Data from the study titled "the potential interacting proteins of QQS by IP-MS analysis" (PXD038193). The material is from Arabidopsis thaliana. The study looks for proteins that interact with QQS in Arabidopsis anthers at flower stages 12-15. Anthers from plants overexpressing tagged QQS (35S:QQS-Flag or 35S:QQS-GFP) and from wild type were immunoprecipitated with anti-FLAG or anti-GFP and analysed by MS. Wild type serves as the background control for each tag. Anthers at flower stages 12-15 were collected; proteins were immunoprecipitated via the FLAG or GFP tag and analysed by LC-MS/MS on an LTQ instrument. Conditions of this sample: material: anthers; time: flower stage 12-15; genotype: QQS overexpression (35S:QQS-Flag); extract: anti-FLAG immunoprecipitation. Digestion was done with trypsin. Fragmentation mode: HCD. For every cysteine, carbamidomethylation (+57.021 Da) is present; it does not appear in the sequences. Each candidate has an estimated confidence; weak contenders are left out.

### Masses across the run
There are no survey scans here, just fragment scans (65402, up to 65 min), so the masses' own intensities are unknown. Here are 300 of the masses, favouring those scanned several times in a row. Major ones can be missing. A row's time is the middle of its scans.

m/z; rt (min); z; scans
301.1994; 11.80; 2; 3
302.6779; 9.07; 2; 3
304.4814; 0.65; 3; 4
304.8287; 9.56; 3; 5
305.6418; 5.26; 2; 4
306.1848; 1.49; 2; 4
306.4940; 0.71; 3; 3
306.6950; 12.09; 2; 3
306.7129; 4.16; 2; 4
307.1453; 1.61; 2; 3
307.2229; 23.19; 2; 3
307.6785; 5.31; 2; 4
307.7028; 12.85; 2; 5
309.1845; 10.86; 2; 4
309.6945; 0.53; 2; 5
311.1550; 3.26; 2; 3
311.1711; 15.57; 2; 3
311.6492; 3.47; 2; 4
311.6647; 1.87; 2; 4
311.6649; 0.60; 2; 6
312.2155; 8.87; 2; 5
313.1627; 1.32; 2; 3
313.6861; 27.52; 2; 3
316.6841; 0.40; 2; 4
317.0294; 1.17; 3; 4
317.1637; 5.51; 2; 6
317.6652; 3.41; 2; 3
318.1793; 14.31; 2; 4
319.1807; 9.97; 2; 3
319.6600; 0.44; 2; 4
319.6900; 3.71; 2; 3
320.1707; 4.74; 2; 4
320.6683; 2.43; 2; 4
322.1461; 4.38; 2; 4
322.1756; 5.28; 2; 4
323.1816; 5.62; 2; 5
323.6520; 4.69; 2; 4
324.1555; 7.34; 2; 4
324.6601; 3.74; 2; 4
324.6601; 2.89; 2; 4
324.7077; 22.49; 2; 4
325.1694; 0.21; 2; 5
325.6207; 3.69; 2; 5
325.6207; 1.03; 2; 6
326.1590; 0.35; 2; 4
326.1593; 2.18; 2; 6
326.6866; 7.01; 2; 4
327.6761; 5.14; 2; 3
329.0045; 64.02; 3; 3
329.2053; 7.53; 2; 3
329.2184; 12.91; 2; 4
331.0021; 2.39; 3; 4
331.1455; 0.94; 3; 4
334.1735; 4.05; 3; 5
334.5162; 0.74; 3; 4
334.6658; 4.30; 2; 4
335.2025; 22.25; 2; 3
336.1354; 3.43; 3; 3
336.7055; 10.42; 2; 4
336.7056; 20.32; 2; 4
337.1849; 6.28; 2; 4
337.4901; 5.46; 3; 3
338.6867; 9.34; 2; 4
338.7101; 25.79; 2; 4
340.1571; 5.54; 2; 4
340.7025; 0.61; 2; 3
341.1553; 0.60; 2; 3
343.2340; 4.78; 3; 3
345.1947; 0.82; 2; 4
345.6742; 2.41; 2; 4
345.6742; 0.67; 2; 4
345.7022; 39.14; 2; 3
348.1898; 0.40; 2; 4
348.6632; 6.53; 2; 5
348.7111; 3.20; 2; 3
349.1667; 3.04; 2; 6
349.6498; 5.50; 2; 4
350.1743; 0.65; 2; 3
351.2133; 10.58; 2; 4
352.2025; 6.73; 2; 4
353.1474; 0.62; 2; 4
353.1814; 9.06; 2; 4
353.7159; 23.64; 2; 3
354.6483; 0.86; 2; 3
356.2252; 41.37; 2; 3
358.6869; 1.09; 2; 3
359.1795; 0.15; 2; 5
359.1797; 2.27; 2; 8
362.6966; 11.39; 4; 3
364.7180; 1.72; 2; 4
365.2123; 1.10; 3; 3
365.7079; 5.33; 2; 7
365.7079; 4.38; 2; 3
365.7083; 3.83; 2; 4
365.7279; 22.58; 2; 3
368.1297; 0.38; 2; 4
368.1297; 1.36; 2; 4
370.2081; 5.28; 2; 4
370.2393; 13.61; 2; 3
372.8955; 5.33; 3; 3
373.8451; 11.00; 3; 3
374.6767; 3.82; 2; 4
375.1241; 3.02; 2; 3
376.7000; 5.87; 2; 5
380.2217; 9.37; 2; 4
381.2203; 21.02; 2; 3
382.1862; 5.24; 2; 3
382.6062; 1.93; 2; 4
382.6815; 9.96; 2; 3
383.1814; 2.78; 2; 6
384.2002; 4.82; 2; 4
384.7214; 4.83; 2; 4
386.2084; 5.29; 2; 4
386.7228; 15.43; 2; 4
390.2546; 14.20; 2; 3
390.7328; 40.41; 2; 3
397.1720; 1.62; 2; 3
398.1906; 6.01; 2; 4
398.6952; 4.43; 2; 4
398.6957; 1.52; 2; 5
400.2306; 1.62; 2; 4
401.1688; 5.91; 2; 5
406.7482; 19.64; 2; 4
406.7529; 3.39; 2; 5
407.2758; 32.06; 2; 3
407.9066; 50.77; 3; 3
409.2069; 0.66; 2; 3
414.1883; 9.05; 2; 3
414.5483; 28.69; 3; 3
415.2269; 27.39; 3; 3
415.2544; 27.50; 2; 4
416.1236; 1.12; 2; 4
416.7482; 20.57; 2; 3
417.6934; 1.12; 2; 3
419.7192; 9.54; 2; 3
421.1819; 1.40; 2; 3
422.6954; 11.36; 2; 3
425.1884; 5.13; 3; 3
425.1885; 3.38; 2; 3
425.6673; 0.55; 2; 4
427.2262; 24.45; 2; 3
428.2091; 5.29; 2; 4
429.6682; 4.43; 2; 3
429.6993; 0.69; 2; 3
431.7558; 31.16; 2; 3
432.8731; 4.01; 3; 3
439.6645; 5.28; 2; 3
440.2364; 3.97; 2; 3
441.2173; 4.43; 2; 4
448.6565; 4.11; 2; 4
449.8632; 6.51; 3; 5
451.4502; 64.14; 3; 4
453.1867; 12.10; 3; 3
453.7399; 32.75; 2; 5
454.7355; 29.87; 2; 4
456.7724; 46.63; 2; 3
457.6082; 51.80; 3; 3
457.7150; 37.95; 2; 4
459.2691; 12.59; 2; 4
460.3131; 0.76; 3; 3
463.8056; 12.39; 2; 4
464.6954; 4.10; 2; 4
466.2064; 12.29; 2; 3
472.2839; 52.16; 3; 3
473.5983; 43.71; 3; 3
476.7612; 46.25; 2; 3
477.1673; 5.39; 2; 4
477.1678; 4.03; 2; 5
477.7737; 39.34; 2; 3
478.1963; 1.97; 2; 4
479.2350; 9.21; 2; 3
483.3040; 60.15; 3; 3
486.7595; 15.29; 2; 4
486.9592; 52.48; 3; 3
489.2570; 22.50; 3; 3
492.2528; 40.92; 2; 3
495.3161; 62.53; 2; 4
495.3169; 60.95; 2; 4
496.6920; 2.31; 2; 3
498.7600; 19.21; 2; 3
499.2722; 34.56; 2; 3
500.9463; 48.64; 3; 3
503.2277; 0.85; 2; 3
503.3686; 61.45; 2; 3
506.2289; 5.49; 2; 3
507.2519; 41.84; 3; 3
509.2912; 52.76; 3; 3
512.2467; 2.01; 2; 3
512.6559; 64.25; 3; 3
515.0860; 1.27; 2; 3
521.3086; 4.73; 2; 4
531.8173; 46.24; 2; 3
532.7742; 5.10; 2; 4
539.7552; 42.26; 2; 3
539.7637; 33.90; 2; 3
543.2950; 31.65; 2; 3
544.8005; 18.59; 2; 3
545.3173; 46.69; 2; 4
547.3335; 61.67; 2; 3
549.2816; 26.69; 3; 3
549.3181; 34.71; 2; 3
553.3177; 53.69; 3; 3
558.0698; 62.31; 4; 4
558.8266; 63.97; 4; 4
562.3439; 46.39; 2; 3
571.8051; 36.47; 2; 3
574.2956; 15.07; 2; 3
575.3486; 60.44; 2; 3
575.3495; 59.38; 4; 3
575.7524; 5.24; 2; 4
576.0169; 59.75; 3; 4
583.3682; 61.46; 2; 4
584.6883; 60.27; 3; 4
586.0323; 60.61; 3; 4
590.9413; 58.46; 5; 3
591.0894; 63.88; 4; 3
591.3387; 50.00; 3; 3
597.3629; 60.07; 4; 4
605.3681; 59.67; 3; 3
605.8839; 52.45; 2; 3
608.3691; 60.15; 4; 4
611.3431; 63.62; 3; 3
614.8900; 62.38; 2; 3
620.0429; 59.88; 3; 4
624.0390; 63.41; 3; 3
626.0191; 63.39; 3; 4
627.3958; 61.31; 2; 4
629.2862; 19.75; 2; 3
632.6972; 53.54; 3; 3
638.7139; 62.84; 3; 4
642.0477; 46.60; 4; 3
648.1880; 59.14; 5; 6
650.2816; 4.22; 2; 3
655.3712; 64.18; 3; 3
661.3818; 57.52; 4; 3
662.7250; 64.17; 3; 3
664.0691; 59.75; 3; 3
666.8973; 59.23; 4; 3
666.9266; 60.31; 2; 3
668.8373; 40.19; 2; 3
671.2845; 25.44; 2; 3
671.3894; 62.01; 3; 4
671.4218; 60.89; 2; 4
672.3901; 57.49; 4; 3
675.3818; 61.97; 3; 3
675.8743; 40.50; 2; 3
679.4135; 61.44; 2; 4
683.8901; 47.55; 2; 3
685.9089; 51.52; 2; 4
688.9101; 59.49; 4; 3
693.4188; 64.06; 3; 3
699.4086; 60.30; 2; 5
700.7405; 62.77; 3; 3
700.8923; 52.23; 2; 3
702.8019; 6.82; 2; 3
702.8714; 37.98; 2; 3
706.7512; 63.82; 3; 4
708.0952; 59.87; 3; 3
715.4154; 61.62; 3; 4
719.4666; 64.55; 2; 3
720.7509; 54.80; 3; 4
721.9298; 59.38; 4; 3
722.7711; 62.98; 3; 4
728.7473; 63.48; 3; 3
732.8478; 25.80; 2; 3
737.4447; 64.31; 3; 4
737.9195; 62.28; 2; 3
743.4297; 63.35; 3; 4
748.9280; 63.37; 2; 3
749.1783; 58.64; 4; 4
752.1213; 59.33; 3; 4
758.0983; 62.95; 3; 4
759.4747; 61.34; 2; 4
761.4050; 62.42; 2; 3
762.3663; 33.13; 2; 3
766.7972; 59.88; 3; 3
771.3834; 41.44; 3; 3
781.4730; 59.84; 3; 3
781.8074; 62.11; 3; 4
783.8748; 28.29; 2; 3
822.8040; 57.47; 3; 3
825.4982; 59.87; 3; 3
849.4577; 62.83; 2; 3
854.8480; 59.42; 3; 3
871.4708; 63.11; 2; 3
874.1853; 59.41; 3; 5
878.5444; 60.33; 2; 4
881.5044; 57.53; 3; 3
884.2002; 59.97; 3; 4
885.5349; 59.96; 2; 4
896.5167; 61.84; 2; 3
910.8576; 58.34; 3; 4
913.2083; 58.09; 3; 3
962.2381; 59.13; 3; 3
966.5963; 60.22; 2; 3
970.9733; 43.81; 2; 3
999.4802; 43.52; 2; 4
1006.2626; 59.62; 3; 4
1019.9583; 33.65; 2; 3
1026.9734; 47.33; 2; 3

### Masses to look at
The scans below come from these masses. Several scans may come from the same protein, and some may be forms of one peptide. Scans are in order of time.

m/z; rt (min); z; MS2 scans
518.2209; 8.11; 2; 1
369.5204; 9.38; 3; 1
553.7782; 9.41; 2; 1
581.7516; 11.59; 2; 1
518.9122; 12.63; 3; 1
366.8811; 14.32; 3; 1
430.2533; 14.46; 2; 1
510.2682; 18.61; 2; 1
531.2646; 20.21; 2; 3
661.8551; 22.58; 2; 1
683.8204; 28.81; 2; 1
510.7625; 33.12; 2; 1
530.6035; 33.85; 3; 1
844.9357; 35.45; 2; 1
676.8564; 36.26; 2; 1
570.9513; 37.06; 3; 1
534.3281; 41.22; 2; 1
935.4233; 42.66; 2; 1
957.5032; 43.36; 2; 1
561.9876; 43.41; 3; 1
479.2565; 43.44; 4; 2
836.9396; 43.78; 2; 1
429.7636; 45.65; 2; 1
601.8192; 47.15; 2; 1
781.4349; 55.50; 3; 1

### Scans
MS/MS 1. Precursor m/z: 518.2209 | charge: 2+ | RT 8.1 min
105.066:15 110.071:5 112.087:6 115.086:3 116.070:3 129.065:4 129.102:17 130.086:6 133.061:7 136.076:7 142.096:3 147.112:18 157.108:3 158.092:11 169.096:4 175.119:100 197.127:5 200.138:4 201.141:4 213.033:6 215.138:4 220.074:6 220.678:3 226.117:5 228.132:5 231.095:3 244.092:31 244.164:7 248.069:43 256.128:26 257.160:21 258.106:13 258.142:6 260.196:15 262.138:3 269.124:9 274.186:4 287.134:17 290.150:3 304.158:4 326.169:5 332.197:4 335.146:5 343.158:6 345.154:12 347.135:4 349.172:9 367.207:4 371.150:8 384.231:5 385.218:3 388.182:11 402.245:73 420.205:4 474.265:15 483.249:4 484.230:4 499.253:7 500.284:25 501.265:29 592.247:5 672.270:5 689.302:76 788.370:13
Peptide: SCVPQECR (0.95)
Annotation:
- 112.087: immonium R-NH3
- 157.108: y1-H2O
- 158.092: y1-NH3
- 175.119: y1
- 220.074: a2
- 248.069: b2
- 335.146: y2
- 345.154: y5++
- 347.135: b3
- 592.247: y4
- 672.270: y5-NH3
- 689.302: y5
- 788.370: y6

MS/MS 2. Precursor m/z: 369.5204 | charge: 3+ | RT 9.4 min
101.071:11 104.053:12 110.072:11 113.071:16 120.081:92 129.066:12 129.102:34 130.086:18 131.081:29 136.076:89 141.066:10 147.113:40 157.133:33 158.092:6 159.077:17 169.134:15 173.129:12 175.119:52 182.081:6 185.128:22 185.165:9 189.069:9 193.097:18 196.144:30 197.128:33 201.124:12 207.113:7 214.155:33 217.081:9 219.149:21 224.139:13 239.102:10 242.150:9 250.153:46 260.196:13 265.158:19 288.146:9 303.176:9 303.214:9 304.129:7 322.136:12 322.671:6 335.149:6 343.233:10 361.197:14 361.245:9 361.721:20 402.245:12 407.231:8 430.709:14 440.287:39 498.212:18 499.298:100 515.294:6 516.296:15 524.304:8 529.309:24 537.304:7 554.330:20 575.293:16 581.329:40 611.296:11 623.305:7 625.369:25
Peptide: FVTDDPEKR (0.99)
Annotation:
- 120.081: immonium F
- 158.092: y1-NH3
- 175.119: y1
- 219.149: a2
- 265.158: y4++
- 303.214: y2
- 322.671: y5++
- 430.709: y7++
- 529.309: y4

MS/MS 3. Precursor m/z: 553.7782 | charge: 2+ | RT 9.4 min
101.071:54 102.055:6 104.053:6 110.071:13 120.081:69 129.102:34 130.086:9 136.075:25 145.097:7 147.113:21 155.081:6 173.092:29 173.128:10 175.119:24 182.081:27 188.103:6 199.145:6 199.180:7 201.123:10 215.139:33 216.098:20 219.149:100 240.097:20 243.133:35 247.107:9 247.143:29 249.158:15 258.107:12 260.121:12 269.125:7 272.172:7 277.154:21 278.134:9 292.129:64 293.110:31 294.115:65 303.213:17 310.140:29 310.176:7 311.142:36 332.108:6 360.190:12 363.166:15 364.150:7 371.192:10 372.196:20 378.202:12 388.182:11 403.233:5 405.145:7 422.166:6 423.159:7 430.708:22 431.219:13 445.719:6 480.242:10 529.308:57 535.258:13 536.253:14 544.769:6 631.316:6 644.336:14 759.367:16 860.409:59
The same neutral mass as scan 2, in a different charge state and at about the same time. Recurring here: that scan's y1, y2, y4 and y7++.
Peptide: FVTDDPEKR (0.99)
Annotation:
- 102.055: immonium E
- 120.081: immonium F
- 175.119: y1
- 219.149: a2
- 247.143: b2
- 303.213: y2
- 332.108: internal TDD
- 430.708: y7++
- 480.242: y8++
- 529.308: y4
- 544.769: p-H2O++
- 644.336: y5
- 759.367: y6
- 860.409: y7

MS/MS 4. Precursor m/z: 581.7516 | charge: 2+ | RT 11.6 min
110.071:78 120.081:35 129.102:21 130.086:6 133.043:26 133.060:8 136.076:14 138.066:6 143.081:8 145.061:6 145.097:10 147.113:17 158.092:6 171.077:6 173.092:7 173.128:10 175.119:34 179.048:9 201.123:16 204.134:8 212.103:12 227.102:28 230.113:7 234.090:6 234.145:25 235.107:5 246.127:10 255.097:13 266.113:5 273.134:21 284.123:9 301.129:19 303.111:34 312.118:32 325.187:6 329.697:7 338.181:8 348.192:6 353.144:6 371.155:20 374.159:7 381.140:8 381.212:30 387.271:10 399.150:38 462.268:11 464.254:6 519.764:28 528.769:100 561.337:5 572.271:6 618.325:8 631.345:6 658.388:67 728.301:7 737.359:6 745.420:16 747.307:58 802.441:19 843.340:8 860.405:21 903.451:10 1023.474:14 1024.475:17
Peptide: AACLPADECR (0.60) or other (0.40)
Annotation:
- 133.043: immonium C(cam)
- 143.081: b2
- 158.092: y1-NH3
- 175.119: y1
- 303.111: b3
- 374.159: y6++
- 747.307: y6

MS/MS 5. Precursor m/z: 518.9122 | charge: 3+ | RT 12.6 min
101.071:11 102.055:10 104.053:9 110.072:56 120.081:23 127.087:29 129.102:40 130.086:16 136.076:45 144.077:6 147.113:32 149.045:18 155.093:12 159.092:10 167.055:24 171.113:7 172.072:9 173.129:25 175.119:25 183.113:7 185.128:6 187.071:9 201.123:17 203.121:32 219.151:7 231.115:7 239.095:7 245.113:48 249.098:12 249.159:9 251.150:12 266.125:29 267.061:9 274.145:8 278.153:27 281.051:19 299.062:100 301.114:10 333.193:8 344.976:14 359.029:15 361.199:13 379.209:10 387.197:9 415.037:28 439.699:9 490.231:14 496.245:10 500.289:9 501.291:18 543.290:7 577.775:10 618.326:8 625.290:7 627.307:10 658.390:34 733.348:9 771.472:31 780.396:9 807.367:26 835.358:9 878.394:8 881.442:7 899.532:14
Peptide: NGEVYIHNHPDMK with an M+1 precursor (0.99)
Annotation:
- 102.055: immonium E
- 104.053: immonium M
- 110.072: immonium H
- 129.102: y1-H2O
- 130.086: y1-NH3
- 136.076: immonium Y
- 144.077: a2
- 147.113: y1
- 172.072: b2
- 278.153: y2
- 301.114: b3
- 439.699: y7++
- 490.231: y4
- 496.245: y8++
- 577.775: y9++
- 627.307: y10++
- 878.394: y7

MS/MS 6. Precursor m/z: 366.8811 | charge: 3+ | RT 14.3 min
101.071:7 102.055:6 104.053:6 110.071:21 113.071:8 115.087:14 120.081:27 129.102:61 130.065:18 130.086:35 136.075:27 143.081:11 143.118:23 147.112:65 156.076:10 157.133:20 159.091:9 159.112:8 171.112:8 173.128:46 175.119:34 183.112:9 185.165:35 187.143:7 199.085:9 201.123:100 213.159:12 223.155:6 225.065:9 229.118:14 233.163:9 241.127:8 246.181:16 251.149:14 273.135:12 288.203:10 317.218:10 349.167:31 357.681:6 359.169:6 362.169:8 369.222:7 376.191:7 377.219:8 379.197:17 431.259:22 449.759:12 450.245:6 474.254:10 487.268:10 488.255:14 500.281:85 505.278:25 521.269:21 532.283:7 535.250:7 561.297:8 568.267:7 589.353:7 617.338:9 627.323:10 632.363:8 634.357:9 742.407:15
Peptide: VTRPEELVR (0.90)
Annotation:
- 102.055: immonium E
- 173.128: a2
- 175.119: y1
- 183.112: b2-H2O
- 201.123: b2
- 449.759: y7++
- 500.281: y8++
- 742.407: y6

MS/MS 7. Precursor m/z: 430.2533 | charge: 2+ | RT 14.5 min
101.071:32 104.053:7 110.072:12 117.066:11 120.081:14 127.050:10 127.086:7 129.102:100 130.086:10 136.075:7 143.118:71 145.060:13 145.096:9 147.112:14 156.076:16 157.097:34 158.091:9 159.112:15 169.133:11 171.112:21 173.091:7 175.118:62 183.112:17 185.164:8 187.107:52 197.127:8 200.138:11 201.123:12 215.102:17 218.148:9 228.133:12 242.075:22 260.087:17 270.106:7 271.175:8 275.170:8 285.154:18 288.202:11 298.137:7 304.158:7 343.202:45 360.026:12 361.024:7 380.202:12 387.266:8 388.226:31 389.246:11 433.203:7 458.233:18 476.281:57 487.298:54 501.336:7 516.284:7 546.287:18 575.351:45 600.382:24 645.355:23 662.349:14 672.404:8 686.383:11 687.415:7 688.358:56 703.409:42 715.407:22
Peptide: GVQVSTLR (0.99)
Annotation:
- 101.071: immonium Q
- 129.102: a2
- 157.097: b2
- 158.091: y1-NH3
- 175.118: y1
- 271.175: y2-NH3
- 285.154: b3
- 288.202: y2
- 343.202: y6-H2O++
- 389.246: y3
- 476.281: y4
- 575.351: y5
- 686.383: y6-NH3
- 703.409: y6

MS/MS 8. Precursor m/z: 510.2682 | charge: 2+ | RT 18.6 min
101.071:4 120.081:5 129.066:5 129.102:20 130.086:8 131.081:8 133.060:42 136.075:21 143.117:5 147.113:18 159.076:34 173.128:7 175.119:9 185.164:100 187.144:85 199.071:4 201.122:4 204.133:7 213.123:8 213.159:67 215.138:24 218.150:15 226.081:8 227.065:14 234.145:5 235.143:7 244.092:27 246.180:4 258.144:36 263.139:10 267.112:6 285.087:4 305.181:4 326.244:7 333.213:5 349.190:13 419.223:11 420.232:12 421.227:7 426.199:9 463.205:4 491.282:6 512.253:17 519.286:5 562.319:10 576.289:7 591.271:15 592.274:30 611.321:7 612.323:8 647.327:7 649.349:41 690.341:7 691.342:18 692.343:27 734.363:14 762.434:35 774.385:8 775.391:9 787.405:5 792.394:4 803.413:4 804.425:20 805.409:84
Peptide: TIASALCQR (0.90)
Annotation:
- 101.071: immonium Q
- 175.119: y1
- 187.144: a2
- 215.138: b2
- 463.205: y3
- 576.289: y4
- 647.327: y5
- 734.363: y6

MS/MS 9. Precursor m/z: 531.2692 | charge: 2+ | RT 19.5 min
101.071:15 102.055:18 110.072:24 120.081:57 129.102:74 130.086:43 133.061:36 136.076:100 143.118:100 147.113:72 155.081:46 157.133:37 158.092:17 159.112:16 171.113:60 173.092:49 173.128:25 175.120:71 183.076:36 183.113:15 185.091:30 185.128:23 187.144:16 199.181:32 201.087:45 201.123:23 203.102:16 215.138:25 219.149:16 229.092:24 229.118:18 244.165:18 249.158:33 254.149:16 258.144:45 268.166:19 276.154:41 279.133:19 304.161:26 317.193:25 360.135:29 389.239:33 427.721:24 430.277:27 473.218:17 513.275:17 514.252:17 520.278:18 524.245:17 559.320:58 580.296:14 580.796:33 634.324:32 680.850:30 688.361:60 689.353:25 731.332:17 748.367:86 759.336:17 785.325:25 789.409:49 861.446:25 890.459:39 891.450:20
Peptide: EAINNMIEK (0.99)
Annotation:
- 102.055: a1
- 129.102: y1-H2O
- 130.086: y1-NH3
- 147.113: y1
- 173.092: a2
- 183.076: b2-H2O
- 201.087: b2
- 258.144: y2-H2O
- 276.154: y2
- 360.135: internal NNM
- 389.239: y3
- 473.218: internal INNM
- 520.278: y4
- 524.245: b5-H2O
- 634.324: y5
- 731.332: y6-NH3
- 748.367: y6
- 861.446: y7

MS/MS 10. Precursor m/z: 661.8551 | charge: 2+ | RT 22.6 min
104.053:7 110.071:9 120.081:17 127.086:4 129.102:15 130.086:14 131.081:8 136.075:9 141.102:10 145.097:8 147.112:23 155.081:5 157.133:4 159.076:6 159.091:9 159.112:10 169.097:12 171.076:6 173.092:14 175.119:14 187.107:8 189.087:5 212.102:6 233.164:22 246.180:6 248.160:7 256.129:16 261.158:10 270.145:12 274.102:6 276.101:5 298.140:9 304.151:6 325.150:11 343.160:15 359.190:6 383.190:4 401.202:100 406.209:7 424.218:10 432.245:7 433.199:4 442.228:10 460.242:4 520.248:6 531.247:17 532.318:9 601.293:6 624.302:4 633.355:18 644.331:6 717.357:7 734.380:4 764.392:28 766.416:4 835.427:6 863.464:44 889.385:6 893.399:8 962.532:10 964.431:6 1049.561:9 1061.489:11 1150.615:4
Peptide: ATTSVVMTGNLTK (0.99)
Annotation:
- 104.053: immonium M
- 129.102: y1-H2O
- 130.086: y1-NH3
- 145.097: a2
- 147.112: y1
- 155.081: b2-H2O
- 173.092: b2
- 248.160: y2
- 256.129: b3-H2O
- 343.160: b4-H2O
- 432.245: a5
- 442.228: b5-H2O
- 460.242: b5
- 633.355: y6
- 764.392: y7
- 863.464: y8
- 962.532: y9
- 1049.561: y10
- 1150.615: y11

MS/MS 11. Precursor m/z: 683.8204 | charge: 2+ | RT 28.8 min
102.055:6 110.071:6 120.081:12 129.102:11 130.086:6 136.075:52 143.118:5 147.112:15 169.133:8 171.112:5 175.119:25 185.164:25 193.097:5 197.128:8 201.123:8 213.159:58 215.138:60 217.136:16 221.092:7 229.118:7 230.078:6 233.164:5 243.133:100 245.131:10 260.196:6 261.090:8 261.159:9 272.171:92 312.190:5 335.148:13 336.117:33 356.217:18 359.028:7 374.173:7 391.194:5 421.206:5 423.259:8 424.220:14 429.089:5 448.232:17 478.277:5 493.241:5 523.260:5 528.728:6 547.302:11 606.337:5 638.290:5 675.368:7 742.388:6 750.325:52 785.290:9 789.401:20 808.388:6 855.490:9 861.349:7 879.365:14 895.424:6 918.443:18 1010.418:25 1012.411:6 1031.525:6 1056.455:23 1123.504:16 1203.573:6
Peptide: YGDLENQVLCR (0.90)
Annotation:
- 102.055: immonium E
- 136.075: immonium Y
- 175.119: y1
- 193.097: a2
- 221.092: b2
- 335.148: y2
- 336.117: b3
- 448.232: y3
- 547.302: y4
- 789.401: y6
- 918.443: y7
- 1031.525: y8
- 1203.573: y10

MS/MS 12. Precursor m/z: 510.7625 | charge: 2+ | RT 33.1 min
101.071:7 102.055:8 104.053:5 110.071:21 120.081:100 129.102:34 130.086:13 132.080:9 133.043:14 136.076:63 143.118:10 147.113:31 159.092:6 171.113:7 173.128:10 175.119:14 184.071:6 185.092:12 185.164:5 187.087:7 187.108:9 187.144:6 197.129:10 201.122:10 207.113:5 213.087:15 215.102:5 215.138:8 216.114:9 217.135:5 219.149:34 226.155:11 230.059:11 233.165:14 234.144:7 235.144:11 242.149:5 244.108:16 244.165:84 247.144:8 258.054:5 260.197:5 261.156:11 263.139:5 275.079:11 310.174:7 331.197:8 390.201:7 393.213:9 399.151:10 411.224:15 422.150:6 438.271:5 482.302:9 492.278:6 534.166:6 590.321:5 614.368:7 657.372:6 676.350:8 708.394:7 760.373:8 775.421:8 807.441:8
Peptide: CNFELIPK (0.95)
Annotation:
- 102.055: immonium E
- 120.081: immonium F
- 129.102: y1-H2O
- 130.086: y1-NH3
- 133.043: a1
- 147.113: y1
- 226.155: y2-H2O
- 244.165: y2
- 258.054: b2-NH3
- 275.079: b2
- 390.201: internal FEL
- 422.150: b3
- 534.166: b4-NH3

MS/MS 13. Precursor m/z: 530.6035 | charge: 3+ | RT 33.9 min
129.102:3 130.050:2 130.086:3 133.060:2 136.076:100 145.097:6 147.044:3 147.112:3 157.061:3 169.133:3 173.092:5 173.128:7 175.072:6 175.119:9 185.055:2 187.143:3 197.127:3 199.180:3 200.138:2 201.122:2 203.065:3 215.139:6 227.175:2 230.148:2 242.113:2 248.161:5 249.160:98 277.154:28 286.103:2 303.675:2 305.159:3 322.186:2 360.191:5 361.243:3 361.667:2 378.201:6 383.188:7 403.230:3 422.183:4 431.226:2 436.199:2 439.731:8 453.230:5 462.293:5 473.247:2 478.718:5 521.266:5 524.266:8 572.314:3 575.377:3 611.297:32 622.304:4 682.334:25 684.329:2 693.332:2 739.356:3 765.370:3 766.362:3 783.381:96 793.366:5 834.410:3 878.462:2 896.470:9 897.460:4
Peptide: none found
A peptide near this m/z would explain some peaks: YLTASAMFR/2 at m/z 530.27, with y1 175.119, b2 277.154, y2 322.186, b3 378.201, y3 453.230, y4 524.266, y5 611.297, y6 682.334, y7 783.381, y8 896.470

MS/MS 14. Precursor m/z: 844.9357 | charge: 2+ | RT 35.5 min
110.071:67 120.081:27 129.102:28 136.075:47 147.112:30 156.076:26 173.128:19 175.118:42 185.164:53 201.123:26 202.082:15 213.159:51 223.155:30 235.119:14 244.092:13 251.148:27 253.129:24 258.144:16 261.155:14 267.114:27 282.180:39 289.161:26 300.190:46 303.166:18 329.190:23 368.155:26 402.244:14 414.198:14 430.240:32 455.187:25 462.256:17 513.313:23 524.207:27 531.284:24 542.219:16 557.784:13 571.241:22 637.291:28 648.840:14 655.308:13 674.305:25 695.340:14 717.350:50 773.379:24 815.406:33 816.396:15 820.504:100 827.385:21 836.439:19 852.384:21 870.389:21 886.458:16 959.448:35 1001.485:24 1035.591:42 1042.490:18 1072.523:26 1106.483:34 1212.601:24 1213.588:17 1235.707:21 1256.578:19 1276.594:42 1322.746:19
Peptide: VLSLGLM[+15.9949]NQGEELNR (0.99)
Annotation:
- 175.118: y1
- 185.164: a2
- 213.159: b2
- 258.144: internal SLG
- 282.180: b3-H2O
- 289.161: y2
- 300.190: b3
- 402.244: y3
- 414.198: y7-H2O++
- 531.284: y4
- 695.340: y12++
- 717.350: y6
- 959.448: y8
- 1042.490: y9-CH4SO
- 1106.483: y9
- 1276.594: y11

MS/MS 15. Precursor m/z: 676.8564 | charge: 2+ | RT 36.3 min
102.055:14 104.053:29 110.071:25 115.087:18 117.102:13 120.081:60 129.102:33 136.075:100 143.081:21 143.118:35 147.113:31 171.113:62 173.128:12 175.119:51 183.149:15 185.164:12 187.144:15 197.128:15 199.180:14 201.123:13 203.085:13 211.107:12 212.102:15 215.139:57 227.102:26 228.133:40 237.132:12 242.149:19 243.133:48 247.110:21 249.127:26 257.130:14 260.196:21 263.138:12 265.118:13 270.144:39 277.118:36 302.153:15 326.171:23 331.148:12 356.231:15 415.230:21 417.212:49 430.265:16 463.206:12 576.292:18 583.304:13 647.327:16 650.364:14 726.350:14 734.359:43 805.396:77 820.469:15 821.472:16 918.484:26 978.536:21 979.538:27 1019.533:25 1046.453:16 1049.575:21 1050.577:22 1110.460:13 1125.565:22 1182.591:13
Compared with scan 8, the neutral mass is about 333.18 Da heavier. Recurring here: scan 8's y1, y3, y4, y5 and y6.
Peptide: VAYTIASALCQR (0.99)
Annotation:
- 136.075: immonium Y
- 143.118: a2
- 171.113: b2
- 175.119: y1
- 417.212: b4-H2O
- 463.206: y3
- 576.292: y4
- 647.327: y5
- 734.359: y6
- 805.396: y7
- 918.484: y8
- 1019.533: y9
- 1182.591: y10

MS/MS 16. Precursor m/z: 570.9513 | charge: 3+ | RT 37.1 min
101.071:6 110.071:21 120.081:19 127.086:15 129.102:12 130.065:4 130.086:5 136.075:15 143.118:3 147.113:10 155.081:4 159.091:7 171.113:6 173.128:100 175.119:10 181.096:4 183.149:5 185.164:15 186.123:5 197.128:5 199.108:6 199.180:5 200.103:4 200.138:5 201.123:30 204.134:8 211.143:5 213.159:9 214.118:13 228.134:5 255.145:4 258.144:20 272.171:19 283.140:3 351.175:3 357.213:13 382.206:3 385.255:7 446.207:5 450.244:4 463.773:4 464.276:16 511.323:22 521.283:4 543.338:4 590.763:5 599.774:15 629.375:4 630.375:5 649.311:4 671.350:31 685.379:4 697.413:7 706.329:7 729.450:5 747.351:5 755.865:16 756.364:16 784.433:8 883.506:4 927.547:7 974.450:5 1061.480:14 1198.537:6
Peptide: SLVNVHSCENWLPR (0.99)
Annotation:
- 110.071: immonium H
- 159.091: immonium W
- 173.128: a2
- 175.119: y1
- 183.149: internal LP-CO
- 185.164: internal LV-CO
- 186.123: internal VN-CO
- 201.123: b2
- 211.143: internal LP
- 213.159: internal LV
- 214.118: internal VN
- 255.145: y2-NH3
- 272.171: y2
- 351.175: internal NVH
- 385.255: y3
- 450.244: internal VNVH
- 590.763: y9-H2O++
- 599.774: y9++
- 649.311: y10++
- 685.379: y5
- 706.329: y11++
- 747.351: y12-NH3++
- 755.865: y12++
- 756.364: y12++ isotope
- 974.450: y7
- 1061.480: y8
- 1198.537: y9

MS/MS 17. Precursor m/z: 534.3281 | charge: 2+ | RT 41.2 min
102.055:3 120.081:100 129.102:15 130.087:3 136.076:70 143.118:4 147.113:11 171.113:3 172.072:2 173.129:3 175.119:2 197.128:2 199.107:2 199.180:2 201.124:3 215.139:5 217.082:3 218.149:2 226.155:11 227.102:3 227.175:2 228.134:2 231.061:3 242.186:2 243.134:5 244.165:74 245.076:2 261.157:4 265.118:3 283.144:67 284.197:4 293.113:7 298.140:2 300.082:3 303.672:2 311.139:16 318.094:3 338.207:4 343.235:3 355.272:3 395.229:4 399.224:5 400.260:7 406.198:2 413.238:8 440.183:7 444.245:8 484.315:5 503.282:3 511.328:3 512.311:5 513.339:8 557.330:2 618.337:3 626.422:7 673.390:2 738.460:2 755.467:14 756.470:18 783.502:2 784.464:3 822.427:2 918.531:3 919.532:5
Peptide: IGINLLPEAK (0.75) or other (0.25)
Annotation:
- 102.055: immonium E
- 129.102: y1-H2O
- 130.087: y1-NH3
- 143.118: a2
- 147.113: y1
- 171.113: b2
- 201.124: y2-NH3
- 218.149: y2
- 284.197: b3
- 444.245: y4
- 511.328: b5
- 557.330: y5
- 784.464: y7

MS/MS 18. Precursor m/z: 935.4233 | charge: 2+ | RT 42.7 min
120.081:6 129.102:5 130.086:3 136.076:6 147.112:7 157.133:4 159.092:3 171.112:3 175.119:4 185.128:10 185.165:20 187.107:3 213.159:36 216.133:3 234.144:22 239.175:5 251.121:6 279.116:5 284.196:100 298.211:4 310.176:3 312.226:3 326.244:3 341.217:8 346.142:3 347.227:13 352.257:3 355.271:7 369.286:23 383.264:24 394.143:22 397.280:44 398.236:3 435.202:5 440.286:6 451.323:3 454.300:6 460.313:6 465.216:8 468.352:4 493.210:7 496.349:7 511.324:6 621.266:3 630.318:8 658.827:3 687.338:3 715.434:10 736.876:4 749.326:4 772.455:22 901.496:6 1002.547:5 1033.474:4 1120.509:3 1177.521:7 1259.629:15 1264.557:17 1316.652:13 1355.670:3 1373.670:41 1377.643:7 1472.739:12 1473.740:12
Peptide: FMDVISGSGNIQADMER (0.90)
Annotation:
- 120.081: immonium F
- 175.119: y1
- 251.121: a2
- 279.116: b2
- 394.143: b3
- 435.202: y3
- 465.216: a4
- 493.210: b4
- 621.266: y5
- 749.326: y6
- 1033.474: y9
- 1120.509: y10
- 1177.521: y11
- 1264.557: y12
- 1377.643: y13
Likely also present: IVALVGGPCTEGPGTIISK/2 at m/z 935.01, with y1 147.112, b2 213.159, y2 234.144, b3 284.196, y3 347.227, b4 397.280, y4 460.313, b5 496.349, y7 715.434, y8 772.455, y9 901.496, y10 1002.547, y12 1259.629, y13 1316.652, y14 1373.670, y15 1472.739

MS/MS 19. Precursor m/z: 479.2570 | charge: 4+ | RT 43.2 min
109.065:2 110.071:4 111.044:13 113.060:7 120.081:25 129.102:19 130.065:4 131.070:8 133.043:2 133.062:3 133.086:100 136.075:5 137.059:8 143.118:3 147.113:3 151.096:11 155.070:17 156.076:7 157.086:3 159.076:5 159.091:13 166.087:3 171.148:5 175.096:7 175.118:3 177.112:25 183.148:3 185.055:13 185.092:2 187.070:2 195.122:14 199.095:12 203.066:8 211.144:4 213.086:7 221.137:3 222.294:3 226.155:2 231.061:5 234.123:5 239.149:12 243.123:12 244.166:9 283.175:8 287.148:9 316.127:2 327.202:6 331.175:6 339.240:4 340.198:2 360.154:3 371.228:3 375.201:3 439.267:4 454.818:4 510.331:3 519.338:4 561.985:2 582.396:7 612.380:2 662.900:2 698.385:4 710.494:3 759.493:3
Peptide: DDPDFTWEVVKPLKPK (0.99)
Annotation:
- 120.081: immonium F
- 129.102: y1-H2O
- 147.113: y1
- 159.091: immonium W
- 203.066: a2
- 226.155: y2-H2O
- 231.061: b2
- 244.166: y2
- 454.818: y8++
- 510.331: y9-H2O++
- 519.338: y9++
- 561.985: y14+++
- 582.396: y5
- 612.380: y10++
- 662.900: y11++
- 710.494: y6

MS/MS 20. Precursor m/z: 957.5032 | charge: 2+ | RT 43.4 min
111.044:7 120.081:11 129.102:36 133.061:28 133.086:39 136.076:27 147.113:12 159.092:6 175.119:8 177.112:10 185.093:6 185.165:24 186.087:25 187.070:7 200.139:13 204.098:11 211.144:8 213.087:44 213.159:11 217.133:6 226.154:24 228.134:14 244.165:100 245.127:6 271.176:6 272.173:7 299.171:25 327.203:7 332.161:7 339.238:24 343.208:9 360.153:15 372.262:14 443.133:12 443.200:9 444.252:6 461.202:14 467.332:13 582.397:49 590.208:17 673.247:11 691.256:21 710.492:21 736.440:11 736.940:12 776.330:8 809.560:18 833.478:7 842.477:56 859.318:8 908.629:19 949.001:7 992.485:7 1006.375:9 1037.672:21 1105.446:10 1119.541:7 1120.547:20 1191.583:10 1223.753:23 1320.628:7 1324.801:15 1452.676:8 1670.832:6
Same neutral mass as scan 19, at another charge and at about the same time. Shared peaks include scan 19's y1, y2, y5 and y6.
Peptide: DDPDFTWEVVKPLKPK (0.99)
Annotation:
- 120.081: immonium F
- 129.102: y1-H2O
- 147.113: y1
- 159.092: immonium W
- 185.093: internal DP-CO
- 211.144: internal PL
- 213.087: internal DP
- 226.154: y2-H2O
- 244.165: y2
- 339.238: internal KPL
- 360.153: internal PDF
- 372.262: y3
- 461.202: internal PDFT
- 467.332: y4-H2O
- 582.397: y5
- 590.208: b5
- 673.247: b6-H2O
- 691.256: b6
- 710.492: y6
- 736.440: y12++
- 736.940: y12++ isotope
- 776.330: internal PDFTWE
- 809.560: y7
- 833.478: y14-H2O++
- 842.477: y14++
- 859.318: b7-H2O
- 908.629: y8
- 1006.375: b8
- 1037.672: y9
- 1105.446: b9
- 1223.753: y10
- 1324.801: y11
- 1670.832: b14

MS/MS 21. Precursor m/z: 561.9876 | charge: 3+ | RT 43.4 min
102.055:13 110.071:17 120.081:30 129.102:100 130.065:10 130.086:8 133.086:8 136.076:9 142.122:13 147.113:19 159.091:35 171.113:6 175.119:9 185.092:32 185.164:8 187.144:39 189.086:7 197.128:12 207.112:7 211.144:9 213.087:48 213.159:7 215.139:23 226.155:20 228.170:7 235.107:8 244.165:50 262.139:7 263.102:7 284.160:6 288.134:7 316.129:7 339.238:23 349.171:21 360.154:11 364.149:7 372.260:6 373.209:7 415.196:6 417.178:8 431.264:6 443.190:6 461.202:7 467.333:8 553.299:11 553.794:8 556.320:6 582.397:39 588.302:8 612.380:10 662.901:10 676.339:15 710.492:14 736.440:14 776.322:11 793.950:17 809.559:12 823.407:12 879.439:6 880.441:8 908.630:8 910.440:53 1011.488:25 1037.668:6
Against scan 20, the neutral mass is about 230.05 Da lighter. Recurring here: that scan's y2, y3, y5, y6, y7, y8, y9 and y12++. Shifted by that mass: scan 20's b5 to 360.154 (b3 here), b6 to 461.202 (b4 here), b8 to 776.322 (b6 here).
Peptide: PDFTWEVVKPLKPK (0.99)
Annotation:
- 102.055: immonium E
- 120.081: immonium F
- 129.102: y1-H2O
- 130.086: y1-NH3
- 147.113: y1
- 159.091: immonium W
- 185.092: a2
- 213.087: b2
- 226.155: y2-H2O
- 244.165: y2
- 339.238: internal KPL
- 360.154: b3
- 364.149: internal DFT
- 372.260: y3
- 415.196: internal WEV
- 417.178: internal TWE
- 443.190: b4-H2O
- 461.202: b4
- 467.333: y4-H2O
- 582.397: y5
- 612.380: y10++
- 662.901: y11++
- 710.492: y6
- 736.440: y12++
- 776.322: b6
- 793.950: y13++
- 809.559: y7
- 908.630: y8
- 1037.668: y9

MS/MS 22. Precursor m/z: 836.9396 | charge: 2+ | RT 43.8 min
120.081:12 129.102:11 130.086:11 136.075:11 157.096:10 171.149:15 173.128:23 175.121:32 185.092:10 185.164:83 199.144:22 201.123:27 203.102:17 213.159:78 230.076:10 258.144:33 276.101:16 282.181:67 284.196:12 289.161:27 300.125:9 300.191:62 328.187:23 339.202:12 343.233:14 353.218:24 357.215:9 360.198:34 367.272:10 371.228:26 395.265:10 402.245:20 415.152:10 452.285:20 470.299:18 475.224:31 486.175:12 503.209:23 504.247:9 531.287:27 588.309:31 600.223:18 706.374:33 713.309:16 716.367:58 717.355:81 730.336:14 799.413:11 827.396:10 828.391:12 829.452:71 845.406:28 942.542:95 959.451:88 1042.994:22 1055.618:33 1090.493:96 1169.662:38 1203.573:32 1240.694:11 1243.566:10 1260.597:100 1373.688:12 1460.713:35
Relative to scan 14, the neutral mass is about 15.99 Da lighter. Shared peaks include that scan's b2, b3, y1, y2, y3, y4, y6 and y8. Moved by the same mass: that scan's y9 to 1090.493, y11 to 1260.597.
Peptide: VLSLGLMNQGEELNR (0.99)
Annotation:
- 173.128: internal LS-CO
- 175.121: y1
- 185.164: a2
- 201.123: internal LS
- 213.159: b2
- 258.144: internal SLG
- 282.181: b3-H2O
- 284.196: internal LGL
- 289.161: y2
- 300.191: b3
- 371.228: internal LSLG
- 395.265: b4-H2O
- 402.245: y3
- 452.285: b5-H2O
- 470.299: b5
- 531.287: y4
- 717.355: y6
- 827.396: y7-H2O
- 828.391: y7-NH3
- 845.406: y7
- 959.451: y8
- 1090.493: y9
- 1203.573: y10
- 1243.566: y11-NH3
- 1260.597: y11
- 1373.688: y12
- 1460.713: y13

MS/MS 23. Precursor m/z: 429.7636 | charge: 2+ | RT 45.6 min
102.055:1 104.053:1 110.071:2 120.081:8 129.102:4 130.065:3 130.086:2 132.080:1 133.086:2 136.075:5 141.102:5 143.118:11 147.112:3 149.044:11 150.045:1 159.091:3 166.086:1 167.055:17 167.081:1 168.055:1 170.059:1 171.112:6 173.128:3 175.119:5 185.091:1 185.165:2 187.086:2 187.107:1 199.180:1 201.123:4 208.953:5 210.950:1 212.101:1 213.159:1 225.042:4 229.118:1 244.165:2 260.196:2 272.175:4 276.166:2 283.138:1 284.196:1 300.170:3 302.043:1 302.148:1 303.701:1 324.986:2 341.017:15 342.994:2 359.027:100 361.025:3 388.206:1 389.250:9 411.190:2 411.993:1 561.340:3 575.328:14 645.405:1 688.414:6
Peptide: GLLWLTR (0.95)
Annotation:
- 143.118: a2
- 159.091: immonium W
- 171.112: b2
- 175.119: y1
- 276.166: y2
- 284.196: b3
- 389.250: y3
- 575.328: y4
- 688.414: y5

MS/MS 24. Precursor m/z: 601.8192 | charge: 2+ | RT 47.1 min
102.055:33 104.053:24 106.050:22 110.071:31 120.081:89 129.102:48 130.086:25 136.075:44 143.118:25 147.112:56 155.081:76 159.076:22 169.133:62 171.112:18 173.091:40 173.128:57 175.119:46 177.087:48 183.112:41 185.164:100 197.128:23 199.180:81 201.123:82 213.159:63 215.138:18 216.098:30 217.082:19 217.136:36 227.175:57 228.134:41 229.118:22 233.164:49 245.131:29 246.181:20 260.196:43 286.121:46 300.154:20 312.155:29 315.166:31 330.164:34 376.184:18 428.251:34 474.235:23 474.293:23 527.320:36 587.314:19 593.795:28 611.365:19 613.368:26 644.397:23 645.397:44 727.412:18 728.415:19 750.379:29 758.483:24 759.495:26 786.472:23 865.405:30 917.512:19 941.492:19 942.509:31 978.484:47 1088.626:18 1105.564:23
Peptide: PGMMAINLDLK (0.85) or other (0.15)
Annotation:
- 104.053: immonium M
- 129.102: y1-H2O
- 130.086: y1-NH3
- 147.112: y1
- 155.081: b2
- 260.196: y2
- 286.121: b3
- 786.472: y7
- 917.512: y8
- 1105.564: y10

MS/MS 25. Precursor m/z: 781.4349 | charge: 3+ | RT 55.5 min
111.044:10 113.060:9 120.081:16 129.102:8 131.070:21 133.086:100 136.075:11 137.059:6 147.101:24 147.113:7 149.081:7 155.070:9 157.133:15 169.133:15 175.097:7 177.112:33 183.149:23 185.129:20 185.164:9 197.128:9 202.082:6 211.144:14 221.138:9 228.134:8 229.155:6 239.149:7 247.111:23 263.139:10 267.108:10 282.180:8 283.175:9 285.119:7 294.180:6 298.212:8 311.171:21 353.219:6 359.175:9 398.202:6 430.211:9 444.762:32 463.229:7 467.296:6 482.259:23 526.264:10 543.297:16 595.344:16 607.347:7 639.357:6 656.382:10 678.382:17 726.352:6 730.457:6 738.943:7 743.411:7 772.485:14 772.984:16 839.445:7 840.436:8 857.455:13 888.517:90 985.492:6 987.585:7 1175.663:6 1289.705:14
Peptide: ALINMISNPVNSTVPIAAEIFK (0.99)
Annotation:
- 120.081: immonium F
- 129.102: y1-H2O
- 147.113: y1
- 157.133: a2
- 185.129: b2
- 282.180: internal PIA
- 294.180: y2
- 298.212: b3
- 311.171: internal NPV
- 353.219: internal PIAA
- 359.175: internal INM
- 398.202: internal SNPV
- 444.762: y8++
- 482.259: internal PIAAE
- 526.264: b5-NH3
- 543.297: b5
- 595.344: internal PIAAEI
- 607.347: y5
- 639.357: b6-NH3
- 656.382: b6
- 678.382: y6
- 743.411: b7
- 839.445: b8-H2O
- 840.436: b8-NH3
- 857.455: b8
- 888.517: y8
- 987.585: y9
- 1175.663: y11
- 1289.705: y12

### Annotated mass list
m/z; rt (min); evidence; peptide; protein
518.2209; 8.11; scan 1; SCVPQECR; CER1
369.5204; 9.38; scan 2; FVTDDPEKR; CER1
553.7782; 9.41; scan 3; FVTDDPEKR; CER1
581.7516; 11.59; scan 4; AACLPADECR (uncertain); ADF1, if the peptide is right
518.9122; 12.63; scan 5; NGEVYIHNHPDMK with an M+1 precursor; CER1
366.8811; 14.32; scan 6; VTRPEELVR; Signal recognition particle subunit SRP68 (A0A654GEA1)
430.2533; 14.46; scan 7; GVQVSTLR; CER1
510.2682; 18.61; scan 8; TIASALCQR; CER1
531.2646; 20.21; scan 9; EAINNMIEK; CER1
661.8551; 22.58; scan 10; ATTSVVMTGNLTK; CER1
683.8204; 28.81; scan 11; YGDLENQVLCR; Signal recognition particle subunit SRP68 (A0A654GEA1)
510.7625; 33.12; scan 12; CNFELIPK; CER1 (or a close relative)
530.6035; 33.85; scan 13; no label; -
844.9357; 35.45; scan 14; VLSLGLM[+15.9949]NQGEELNR; CER1
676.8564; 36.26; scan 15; VAYTIASALCQR; CER1
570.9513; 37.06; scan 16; SLVNVHSCENWLPR; CER1
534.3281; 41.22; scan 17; IGINLLPEAK (uncertain); CER1, if the peptide is right
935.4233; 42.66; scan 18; FMDVISGSGNIQADMER; GLTP1
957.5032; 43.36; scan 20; DDPDFTWEVVKPLKPK; METK3
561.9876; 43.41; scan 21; PDFTWEVVKPLKPK; METK3
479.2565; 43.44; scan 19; DDPDFTWEVVKPLKPK; METK3
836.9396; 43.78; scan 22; VLSLGLMNQGEELNR; CER1
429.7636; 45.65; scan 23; GLLWLTR; GLTP1
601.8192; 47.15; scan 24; PGMMAINLDLK; METK3
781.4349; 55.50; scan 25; ALINMISNPVNSTVPIAAEIFK; At1g53240

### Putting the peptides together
- Scans 1, 2, 3, 5, 7, 8, 9, 10, 12, 14, 15, 16 and 22: 11 peptides of Very-long-chain aldehyde decarbonylase CER1 (CER1, F4HVY0). These scans cover residues 35-43, 222-229, 379-387, 399-426, 447-479, 488-495 and 560-573 of its 625 residues. 1 of the peptides could also come from a close relative. Scan 17 may belong here too.
- Scans 6 and 11: 2 peptides of Signal recognition particle subunit SRP68 (At5g61970, A0A654GEA1). These scans cover residues 194-204 and 384-392 of its 605 residues.
- Scans 18 and 23: 2 peptides of Glycolipid transfer protein 1 (GLTP1, O22797). These scans cover residues 96-102 and 159-175 of its 202 residues.
- Scans 19, 20, 21 and 24: 3 peptides of S-adenosylmethionine synthase 3 (METK3, Q9SJL8). These scans cover residues 345-355 and 374-389 of its 390 residues.